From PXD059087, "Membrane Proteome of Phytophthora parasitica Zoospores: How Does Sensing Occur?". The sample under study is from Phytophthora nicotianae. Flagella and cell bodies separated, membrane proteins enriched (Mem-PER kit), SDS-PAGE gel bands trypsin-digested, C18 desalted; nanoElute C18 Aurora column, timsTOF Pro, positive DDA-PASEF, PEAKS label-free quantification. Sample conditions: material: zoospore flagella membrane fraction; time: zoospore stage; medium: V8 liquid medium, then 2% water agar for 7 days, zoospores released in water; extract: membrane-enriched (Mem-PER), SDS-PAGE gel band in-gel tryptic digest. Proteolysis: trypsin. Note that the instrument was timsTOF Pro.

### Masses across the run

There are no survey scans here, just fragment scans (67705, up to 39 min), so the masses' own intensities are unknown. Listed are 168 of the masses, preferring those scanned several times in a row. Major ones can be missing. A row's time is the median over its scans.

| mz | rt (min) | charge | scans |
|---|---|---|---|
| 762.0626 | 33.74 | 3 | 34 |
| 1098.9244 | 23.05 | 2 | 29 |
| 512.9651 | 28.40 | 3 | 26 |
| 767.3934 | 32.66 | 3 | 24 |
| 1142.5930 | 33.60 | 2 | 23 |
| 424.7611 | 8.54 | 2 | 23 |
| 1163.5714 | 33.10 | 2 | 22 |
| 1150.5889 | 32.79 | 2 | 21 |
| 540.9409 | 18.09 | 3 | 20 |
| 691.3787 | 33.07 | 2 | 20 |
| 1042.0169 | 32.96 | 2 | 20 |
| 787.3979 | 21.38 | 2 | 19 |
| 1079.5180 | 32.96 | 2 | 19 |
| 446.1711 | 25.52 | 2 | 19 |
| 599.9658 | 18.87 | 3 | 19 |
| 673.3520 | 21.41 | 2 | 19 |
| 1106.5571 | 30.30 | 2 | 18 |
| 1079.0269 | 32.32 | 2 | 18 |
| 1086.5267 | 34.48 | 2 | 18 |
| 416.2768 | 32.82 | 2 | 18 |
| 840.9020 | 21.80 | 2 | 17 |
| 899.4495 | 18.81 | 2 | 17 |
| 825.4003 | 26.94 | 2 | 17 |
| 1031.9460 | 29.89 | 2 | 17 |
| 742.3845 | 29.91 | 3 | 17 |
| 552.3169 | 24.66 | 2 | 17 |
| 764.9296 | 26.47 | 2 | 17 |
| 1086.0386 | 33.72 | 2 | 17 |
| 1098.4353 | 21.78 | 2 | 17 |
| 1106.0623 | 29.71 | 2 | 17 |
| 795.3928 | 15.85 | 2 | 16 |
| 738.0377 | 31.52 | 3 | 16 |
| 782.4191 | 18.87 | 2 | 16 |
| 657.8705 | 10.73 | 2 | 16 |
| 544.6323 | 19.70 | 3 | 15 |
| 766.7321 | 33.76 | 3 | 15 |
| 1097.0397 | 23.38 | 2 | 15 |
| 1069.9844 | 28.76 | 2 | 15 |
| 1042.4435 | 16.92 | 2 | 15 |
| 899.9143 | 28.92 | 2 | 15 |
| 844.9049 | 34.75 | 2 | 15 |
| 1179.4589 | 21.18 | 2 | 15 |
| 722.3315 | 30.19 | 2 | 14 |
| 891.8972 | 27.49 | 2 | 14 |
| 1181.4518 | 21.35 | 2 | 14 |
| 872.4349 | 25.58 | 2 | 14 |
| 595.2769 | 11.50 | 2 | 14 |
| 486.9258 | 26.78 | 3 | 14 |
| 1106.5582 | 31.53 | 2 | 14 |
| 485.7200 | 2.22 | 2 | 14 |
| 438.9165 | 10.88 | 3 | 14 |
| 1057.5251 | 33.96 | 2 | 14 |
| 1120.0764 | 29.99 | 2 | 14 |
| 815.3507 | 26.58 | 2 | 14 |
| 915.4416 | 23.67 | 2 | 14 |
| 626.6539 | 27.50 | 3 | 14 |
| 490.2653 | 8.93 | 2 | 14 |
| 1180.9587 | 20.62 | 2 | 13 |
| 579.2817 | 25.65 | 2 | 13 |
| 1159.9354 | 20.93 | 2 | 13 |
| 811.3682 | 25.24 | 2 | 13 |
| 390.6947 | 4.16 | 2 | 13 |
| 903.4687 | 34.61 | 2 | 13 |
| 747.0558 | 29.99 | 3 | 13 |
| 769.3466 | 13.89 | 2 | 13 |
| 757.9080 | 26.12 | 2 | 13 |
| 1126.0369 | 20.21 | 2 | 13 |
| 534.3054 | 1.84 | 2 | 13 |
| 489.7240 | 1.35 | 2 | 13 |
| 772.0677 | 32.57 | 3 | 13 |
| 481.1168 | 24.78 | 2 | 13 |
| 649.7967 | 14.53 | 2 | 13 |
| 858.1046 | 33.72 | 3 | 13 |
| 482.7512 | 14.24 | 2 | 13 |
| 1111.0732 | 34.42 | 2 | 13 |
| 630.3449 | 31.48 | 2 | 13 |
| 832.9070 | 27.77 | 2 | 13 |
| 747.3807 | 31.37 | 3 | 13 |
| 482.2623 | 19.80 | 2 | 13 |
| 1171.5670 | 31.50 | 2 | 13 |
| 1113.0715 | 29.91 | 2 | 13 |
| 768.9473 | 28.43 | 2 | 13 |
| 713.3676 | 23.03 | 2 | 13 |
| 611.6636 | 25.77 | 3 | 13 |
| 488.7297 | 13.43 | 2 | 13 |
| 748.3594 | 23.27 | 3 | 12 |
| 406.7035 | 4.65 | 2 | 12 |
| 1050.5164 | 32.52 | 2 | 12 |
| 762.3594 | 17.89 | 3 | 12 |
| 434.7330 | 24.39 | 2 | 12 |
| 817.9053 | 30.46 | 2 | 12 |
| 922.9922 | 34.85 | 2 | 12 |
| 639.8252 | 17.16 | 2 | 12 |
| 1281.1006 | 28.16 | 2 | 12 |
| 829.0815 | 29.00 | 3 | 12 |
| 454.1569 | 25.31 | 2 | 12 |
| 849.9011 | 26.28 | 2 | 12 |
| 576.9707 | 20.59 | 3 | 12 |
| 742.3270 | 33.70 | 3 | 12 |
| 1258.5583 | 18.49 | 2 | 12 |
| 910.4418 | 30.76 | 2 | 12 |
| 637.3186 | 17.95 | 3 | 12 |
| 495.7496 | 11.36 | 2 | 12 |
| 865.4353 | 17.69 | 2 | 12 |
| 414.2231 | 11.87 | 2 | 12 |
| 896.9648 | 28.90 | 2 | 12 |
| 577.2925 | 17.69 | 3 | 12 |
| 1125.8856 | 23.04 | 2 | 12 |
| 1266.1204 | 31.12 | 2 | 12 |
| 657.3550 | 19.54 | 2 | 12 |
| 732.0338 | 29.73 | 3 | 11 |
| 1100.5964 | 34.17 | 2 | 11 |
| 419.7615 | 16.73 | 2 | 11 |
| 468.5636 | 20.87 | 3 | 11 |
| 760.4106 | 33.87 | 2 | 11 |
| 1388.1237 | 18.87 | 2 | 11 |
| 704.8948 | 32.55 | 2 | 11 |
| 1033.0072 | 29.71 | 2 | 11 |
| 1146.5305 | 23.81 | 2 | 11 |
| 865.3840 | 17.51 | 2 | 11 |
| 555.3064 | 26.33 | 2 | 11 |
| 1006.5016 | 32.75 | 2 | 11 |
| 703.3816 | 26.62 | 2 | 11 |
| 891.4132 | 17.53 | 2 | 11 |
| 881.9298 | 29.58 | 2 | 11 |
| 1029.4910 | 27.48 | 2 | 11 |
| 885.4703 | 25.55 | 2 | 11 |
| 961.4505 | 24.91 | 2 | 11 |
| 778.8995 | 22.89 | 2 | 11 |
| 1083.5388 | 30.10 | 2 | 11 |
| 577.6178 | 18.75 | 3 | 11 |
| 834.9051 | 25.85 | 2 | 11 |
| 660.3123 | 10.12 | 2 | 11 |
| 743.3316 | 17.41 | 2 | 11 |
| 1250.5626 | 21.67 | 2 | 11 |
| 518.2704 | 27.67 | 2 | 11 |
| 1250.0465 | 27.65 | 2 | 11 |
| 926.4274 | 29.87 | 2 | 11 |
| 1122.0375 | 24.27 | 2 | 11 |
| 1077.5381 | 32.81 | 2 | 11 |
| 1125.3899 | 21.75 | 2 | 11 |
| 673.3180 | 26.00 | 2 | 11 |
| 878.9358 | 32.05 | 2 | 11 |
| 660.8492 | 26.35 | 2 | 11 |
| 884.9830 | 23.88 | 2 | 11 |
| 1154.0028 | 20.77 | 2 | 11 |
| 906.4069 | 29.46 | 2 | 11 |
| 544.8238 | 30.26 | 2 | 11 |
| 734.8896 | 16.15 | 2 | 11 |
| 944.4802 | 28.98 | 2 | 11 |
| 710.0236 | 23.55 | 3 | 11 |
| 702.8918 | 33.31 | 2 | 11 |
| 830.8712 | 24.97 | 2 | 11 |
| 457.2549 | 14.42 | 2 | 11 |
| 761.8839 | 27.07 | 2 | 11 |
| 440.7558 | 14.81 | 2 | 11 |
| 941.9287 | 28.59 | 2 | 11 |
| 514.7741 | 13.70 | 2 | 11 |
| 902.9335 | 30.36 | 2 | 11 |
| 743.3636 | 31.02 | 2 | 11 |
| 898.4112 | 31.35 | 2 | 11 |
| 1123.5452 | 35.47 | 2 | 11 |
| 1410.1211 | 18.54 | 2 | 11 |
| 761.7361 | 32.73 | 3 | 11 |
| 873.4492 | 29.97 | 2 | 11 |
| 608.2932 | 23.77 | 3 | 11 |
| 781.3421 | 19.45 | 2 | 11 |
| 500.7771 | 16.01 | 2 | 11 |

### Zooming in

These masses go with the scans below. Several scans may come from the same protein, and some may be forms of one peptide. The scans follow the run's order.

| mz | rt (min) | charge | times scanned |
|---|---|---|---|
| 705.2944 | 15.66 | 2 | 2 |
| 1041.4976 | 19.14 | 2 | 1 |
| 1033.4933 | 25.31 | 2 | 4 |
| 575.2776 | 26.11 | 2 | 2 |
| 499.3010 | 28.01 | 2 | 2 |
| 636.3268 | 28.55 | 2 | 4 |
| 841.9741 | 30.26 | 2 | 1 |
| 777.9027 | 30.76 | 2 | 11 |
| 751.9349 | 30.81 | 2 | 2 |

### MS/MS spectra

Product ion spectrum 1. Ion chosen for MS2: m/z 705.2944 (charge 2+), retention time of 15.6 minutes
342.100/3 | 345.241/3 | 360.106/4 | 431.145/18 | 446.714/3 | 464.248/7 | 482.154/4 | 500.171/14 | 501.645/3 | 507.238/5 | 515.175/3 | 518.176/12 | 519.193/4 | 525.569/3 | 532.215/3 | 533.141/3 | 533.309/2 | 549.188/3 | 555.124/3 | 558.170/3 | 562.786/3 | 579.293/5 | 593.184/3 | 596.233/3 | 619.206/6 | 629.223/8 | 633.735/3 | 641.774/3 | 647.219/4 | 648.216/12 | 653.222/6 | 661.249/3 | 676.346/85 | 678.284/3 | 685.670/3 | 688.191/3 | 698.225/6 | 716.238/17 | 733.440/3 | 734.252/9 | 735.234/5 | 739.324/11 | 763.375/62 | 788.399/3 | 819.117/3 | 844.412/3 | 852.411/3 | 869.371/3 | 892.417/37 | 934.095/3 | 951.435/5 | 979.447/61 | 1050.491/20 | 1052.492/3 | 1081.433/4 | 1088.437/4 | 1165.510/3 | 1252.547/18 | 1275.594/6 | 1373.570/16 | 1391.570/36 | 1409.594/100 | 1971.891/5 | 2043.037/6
Potential peptides:
1) EDDASESPDAAFR: confident
Peak annotations: [(360.11, "b3"), (431.15, "b4"), (446.71, "y8^2"), (518.18, "b5"), (579.29, "y5"), (647.22, "b6"), (676.35, "y6"), (716.24, "b7-18"), (734.25, "b7"), (763.38, "y7"), (892.42, "y8"), (979.45, "y9"), (1050.49, "y10"), (1165.51, "y11"), (1409.59, "precursor")]

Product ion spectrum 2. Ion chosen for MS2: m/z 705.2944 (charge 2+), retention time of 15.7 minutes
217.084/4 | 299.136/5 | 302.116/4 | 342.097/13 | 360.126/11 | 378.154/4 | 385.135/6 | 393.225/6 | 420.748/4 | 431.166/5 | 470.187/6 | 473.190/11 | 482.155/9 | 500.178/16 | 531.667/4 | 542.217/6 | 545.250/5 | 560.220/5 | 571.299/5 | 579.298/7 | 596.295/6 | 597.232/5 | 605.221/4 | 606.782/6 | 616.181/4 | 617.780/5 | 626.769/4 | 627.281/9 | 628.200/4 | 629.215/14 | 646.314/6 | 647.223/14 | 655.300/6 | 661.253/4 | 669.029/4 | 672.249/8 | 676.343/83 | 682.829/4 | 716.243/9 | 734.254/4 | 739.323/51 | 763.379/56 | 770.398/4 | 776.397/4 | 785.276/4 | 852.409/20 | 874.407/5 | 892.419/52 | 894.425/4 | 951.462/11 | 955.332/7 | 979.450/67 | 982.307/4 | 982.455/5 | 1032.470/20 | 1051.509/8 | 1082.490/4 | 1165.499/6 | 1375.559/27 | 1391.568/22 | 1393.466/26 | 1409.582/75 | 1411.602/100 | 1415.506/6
The same precursor as scan 1 and at about the same time. Shared peaks include scan 1's b6, b7, y5, y6, y7, y8, y9 and y11.
Potential peptides:
1) EDDASESPDAAFR: confident
Peak annotations: [(217.08, "a2"), (342.10, "b3-18"), (393.23, "y3"), (579.30, "y5"), (629.22, "b6-18"), (647.22, "b6"), (676.34, "y6"), (716.24, "b7-18"), (734.25, "b7"), (763.38, "y7"), (874.41, "y8-18"), (892.42, "y8"), (979.45, "y9"), (1032.47, "y10-18"), (1165.50, "y11"), (1409.58, "precursor")]

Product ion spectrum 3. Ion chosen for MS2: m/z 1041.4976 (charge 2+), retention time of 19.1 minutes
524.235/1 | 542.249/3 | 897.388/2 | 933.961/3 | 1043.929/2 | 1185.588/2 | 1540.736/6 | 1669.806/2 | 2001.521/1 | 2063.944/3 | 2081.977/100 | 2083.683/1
Potential peptides:
1) ESPVEPEEPQADGM[Oxidation]VPVQK: possible
Peak annotations: [(524.24, "b5-18"), (542.25, "b5"), (897.39, "b8"), (1185.59, "y11"), (1540.74, "y14"), (2081.98, "precursor")]

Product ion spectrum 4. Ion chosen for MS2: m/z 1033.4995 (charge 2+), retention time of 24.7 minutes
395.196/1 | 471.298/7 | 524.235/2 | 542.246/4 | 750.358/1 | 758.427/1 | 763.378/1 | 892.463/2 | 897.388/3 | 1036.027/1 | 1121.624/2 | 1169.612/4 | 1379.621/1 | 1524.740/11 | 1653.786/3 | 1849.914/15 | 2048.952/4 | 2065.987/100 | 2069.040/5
Potential peptides:
1) ESPVEPEEPQADGMVPVQK: probable
Peak annotations: [(395.20, "b4-18"), (471.30, "y4"), (524.24, "b5-18"), (542.25, "b5"), (758.43, "y7"), (897.39, "b8"), (1169.61, "y11"), (1524.74, "y14"), (1653.79, "y15"), (1849.91, "y17"), (2065.99, "precursor")]

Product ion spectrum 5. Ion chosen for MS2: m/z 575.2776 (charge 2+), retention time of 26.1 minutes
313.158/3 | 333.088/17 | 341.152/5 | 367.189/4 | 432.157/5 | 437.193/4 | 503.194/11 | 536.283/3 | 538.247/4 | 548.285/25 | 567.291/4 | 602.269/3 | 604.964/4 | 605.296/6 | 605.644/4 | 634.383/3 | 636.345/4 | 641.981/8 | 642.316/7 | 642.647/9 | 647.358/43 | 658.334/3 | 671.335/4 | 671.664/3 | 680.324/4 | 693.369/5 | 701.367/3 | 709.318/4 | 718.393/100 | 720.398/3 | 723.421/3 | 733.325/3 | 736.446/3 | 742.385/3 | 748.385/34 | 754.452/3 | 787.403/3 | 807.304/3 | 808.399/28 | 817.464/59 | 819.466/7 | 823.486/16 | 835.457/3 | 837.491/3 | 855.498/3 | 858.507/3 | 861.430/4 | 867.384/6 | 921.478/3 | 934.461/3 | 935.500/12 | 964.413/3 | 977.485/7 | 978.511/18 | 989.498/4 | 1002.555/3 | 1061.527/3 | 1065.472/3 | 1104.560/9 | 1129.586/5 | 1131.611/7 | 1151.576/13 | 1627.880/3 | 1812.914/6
Potential peptides:
1) DGC[Carbamidomethyl]VAVMELR: confident
Peak annotations: [(333.09, "b3"), (432.16, "b4"), (503.19, "b5"), (548.29, "y4"), (602.27, "b6"), (647.36, "y5"), (701.37, "y6-17"), (718.39, "y6"), (817.46, "y7")]

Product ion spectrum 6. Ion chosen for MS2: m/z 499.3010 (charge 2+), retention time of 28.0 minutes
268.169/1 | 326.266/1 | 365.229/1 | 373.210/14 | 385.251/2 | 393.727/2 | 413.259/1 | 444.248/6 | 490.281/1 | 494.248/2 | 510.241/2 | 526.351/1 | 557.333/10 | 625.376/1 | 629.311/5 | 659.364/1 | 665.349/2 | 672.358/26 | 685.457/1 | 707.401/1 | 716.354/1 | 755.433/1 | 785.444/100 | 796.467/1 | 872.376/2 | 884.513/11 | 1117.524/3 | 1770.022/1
Potential peptides:
1) LVLDLAPEK: confident
Peak annotations: [(373.21, "y3"), (444.25, "y4"), (557.33, "y5"), (672.36, "y6"), (785.44, "y7"), (884.51, "y8")]

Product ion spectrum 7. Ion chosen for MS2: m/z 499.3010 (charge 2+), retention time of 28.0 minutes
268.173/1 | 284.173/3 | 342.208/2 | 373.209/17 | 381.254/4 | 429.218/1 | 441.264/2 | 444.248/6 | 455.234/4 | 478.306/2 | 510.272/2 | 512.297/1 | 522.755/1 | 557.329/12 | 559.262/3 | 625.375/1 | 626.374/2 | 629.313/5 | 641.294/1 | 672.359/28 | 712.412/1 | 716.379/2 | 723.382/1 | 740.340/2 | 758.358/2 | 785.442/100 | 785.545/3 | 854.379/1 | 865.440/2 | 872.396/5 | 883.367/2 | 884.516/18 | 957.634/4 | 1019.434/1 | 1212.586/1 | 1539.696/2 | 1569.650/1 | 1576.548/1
The same precursor as scan 6 and at about the same time. The peaks in common include that scan's y3, y4, y5, y6, y7 and y8.
Potential peptides:
1) LVLDLAPEK: confident
Peak annotations: [(373.21, "y3"), (441.26, "b4"), (444.25, "y4"), (557.33, "y5"), (672.36, "y6"), (785.44, "y7"), (884.52, "y8")]

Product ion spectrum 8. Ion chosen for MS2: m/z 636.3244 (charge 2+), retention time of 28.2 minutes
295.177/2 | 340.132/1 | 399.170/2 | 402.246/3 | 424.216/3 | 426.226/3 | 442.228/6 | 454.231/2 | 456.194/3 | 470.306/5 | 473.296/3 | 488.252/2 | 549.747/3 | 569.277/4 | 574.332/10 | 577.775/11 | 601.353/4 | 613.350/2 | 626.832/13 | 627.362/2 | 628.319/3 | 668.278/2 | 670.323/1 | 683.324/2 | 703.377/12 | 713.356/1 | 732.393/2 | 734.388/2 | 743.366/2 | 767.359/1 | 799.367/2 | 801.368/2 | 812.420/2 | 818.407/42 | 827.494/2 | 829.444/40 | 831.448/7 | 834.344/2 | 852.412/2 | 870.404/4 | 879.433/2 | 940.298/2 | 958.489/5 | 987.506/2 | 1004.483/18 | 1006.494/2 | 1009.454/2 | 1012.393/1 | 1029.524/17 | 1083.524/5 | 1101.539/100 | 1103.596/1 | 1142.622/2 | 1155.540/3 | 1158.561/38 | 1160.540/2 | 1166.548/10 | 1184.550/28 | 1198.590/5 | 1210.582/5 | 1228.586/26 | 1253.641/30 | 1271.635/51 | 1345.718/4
Potential peptides:
1) LGPWDETALNR: confident
Peak annotations: [(399.17, "int(PWD)"), (402.25, "y3"), (456.19, "int(GPWD)"), (569.28, "b5"), (574.33, "y5"), (703.38, "y6"), (799.37, "b7"), (818.41, "y7"), (870.40, "b8"), (1004.48, "y8"), (1083.52, "y9-18"), (1101.54, "y9"), (1158.56, "y10")]

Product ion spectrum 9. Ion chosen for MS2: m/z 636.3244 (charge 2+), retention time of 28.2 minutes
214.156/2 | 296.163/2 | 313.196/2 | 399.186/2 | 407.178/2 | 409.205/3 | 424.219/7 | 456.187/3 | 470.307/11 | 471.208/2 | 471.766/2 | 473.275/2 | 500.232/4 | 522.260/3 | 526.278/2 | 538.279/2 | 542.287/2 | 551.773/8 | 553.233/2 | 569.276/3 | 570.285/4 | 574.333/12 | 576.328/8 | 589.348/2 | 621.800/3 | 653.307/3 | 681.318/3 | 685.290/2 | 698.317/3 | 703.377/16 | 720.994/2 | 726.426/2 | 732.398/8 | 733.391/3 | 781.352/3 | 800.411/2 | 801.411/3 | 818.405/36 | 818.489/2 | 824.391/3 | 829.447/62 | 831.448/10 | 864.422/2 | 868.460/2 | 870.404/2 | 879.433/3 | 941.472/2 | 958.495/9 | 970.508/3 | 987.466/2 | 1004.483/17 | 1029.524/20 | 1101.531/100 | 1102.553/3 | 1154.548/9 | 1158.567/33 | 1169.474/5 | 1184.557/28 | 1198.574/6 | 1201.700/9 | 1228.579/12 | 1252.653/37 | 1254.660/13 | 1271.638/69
Same precursor as scan 8 and at about the same time. The peaks in common include that scan's b5, b8, y5, y6, y7, y8, y9 and y10.
Potential peptides:
1) LGPWDETALNR: confident
Peak annotations: [(456.19, "int(GPWD)"), (569.28, "b5"), (574.33, "y5"), (698.32, "b6"), (703.38, "y6"), (781.35, "b7-18"), (818.41, "y7"), (870.40, "b8"), (987.47, "y8-17"), (1004.48, "y8"), (1101.53, "y9"), (1158.57, "y10"), (1271.64, "precursor")]

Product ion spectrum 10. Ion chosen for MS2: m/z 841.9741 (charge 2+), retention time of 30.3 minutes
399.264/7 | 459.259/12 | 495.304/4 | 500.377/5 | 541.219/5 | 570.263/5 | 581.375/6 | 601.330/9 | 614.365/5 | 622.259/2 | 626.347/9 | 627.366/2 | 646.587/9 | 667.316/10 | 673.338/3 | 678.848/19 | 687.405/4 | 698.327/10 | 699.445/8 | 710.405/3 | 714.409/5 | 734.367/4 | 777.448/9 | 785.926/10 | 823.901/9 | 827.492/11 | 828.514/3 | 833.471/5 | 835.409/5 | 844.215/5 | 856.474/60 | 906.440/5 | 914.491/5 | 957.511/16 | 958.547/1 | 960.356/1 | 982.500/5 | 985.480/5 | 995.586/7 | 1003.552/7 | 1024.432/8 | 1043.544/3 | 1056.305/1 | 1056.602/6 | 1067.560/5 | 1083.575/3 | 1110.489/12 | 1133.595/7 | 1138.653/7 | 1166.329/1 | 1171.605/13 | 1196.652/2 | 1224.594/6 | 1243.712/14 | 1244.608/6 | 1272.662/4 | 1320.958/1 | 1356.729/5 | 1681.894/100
Potential peptides:
1) IIALTDVTPASVQQAR: probable
Peak annotations: [(399.26, "int(IALT)"), (601.33, "y5"), (627.37, "b6"), (827.49, "b8"), (833.47, "precursor-17^2"), (856.47, "y8"), (957.51, "y9"), (995.59, "b10"), (1171.61, "y11"), (1272.66, "y12")]

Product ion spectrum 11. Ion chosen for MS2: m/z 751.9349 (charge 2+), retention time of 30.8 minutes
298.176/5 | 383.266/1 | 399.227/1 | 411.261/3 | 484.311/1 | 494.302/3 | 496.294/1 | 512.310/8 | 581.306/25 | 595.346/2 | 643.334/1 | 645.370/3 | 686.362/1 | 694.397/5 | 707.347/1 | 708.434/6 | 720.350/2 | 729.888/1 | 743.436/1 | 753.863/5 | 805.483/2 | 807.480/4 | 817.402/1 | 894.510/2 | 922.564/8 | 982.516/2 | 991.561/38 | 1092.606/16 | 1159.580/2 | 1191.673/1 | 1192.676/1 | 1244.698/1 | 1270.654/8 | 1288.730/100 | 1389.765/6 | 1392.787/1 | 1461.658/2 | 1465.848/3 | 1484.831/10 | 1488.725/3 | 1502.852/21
Potential peptides:
1) LTPVTPSLLPPPDR: confident
Peak annotations: [(298.18, "int(TPV)"), (383.27, "a4"), (399.23, "int(TPVT)"), (411.26, "b4"), (484.31, "a5"), (494.30, "b5-18"), (512.31, "b5"), (581.31, "y5"), (595.35, "int(PVTPSL)"), (694.40, "y6"), (807.48, "y7"), (894.51, "y8"), (922.56, "b9"), (991.56, "y9"), (1092.61, "y10"), (1191.67, "y11"), (1192.68, "y11 13C"), (1288.73, "y12"), (1389.77, "y13")]

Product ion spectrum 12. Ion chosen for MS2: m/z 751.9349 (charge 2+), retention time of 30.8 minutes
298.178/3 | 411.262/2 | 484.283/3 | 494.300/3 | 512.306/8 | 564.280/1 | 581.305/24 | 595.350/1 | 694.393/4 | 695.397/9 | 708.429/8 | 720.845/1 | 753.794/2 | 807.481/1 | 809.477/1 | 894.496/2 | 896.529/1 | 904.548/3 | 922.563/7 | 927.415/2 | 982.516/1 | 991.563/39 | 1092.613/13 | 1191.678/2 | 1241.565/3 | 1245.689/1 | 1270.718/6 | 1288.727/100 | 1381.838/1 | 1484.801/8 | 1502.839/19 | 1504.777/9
The same precursor as scan 11 and at about the same time. Recurring here: that scan's y5, y6, y7, y8, y9, y10, y11 and y12.
Potential peptides:
1) LTPVTPSLLPPPDR: confident
Peak annotations: [(298.18, "int(TPV)"), (411.26, "b4"), (494.30, "b5-18"), (512.31, "b5"), (564.28, "y5-17"), (581.31, "y5"), (595.35, "int(PVTPSL)"), (694.39, "y6"), (695.40, "y13^2"), (807.48, "y7"), (809.48, "b8"), (894.50, "y8"), (904.55, "b9-18"), (922.56, "b9"), (991.56, "y9"), (1092.61, "y10"), (1191.68, "y11"), (1270.72, "y12-18"), (1288.73, "y12")]

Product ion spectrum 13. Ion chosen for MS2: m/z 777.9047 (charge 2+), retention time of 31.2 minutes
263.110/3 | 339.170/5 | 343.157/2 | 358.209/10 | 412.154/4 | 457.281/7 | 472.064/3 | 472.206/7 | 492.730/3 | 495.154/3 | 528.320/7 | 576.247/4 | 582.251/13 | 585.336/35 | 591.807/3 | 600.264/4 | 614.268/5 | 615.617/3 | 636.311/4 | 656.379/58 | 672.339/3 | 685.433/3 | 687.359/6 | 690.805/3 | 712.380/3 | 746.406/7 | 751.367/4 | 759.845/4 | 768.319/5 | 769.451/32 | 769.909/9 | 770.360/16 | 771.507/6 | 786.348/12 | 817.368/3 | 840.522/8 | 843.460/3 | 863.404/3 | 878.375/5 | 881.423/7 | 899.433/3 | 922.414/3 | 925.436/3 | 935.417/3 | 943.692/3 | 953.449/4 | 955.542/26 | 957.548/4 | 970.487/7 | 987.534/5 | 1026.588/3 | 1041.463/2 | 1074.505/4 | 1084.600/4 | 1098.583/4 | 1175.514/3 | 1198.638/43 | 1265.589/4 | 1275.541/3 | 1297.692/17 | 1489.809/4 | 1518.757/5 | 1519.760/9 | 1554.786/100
Potential peptides:
1) EQVDQWLAGAVNPK: confident
Peak annotations: [(339.17, "b3-18"), (358.21, "y3"), (457.28, "y4"), (472.21, "b4"), (528.32, "y5"), (582.25, "b5-18"), (585.34, "y6"), (600.26, "b5"), (656.38, "y7"), (768.32, "b6-18"), (769.45, "y8"), (786.35, "b6"), (881.42, "b7-18"), (899.43, "b7"), (953.45, "b8-17"), (955.54, "y9"), (970.49, "b8"), (1198.64, "y11"), (1297.69, "y12")]

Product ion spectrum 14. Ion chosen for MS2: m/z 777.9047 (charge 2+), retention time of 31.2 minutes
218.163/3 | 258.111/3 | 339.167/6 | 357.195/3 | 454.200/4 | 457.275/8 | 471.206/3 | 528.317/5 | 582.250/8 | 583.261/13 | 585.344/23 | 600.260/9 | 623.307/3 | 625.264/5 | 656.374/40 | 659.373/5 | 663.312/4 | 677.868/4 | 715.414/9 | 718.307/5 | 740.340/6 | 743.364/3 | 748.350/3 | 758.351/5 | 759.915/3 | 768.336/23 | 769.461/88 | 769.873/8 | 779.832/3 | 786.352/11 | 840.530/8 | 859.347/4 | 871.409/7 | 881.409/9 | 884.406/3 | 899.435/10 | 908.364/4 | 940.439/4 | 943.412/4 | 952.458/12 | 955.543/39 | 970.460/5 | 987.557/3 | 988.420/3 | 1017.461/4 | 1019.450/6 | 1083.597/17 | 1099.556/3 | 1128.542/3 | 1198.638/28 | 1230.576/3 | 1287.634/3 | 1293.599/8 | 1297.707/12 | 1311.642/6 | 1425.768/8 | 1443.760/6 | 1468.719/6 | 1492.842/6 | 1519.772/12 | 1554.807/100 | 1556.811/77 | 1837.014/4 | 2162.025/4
The same precursor as scan 13 and at about the same time. Recurring here: that scan's y4, y5, y6, y7, y8, y9, y11 and y12.
Potential peptides:
1) EQVDQWLAGAVNPK: confident
Peak annotations: [(258.11, "b2"), (339.17, "b3-18"), (454.20, "b4-18"), (457.28, "y4"), (528.32, "y5"), (582.25, "b5-18"), (585.34, "y6"), (600.26, "b5"), (656.37, "y7"), (758.35, "a6"), (768.34, "b6-18"), (769.46, "y8"), (786.35, "b6"), (881.41, "b7-18"), (899.44, "b7"), (952.46, "b8-18"), (955.54, "y9"), (970.46, "b8"), (1083.60, "y10"), (1198.64, "y11"), (1293.60, "b12-18"), (1297.71, "y12"), (1311.64, "b12"), (1425.77, "y13"), (1554.81, "precursor")]

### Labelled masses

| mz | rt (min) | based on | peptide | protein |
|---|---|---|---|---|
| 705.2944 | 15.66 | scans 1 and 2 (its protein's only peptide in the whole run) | EDDASESPDAAFR | Amino acid transporter (A0A0W8BY80) (rests on one peptide) |
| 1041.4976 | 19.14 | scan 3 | ESPVEPEEPQADGM[Oxidation]VPVQK (uncertain) | Myosin-8 (W2H3S1), if the peptide is right |
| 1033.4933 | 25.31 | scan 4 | ESPVEPEEPQADGMVPVQK | Myosin-8 (W2H3S1) |
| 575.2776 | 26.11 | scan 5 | DGC[Carbamidomethyl]VAVMELR | Myosin-8 (W2H3S1) |
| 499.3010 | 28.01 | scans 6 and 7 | LVLDLAPEK | Uncharacterized protein (A0A0W8D5I0) |
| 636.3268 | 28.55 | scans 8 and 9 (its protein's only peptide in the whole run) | LGPWDETALNR | EF-hand domain-containing protein (W2IRM9) (rests on one peptide) |
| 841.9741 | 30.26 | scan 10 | IIALTDVTPASVQQAR | Uncharacterized protein (A0A0W8D5I0) |
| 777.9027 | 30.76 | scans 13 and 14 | EQVDQWLAGAVNPK | Uncharacterized protein (A0A0W8D5I0) |
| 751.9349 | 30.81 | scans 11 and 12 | LTPVTPSLLPPPDR | Myosin-8 (W2H3S1) |

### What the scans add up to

- Scans 4, 5, 11 and 12: 3 peptides of Myosin-8 (L915_06579, W2H3S1). These scans cover residues 1684-1716 and 1790-1799 of its 1861 residues. Scan 3 may belong here too.
- Scans 6, 7, 10, 13 and 14: 3 peptides of Uncharacterized protein (AM587_10001766, A0A0W8D5I0). These scans cover residues 62-77, 114-127 and 200-208 of its 438 residues.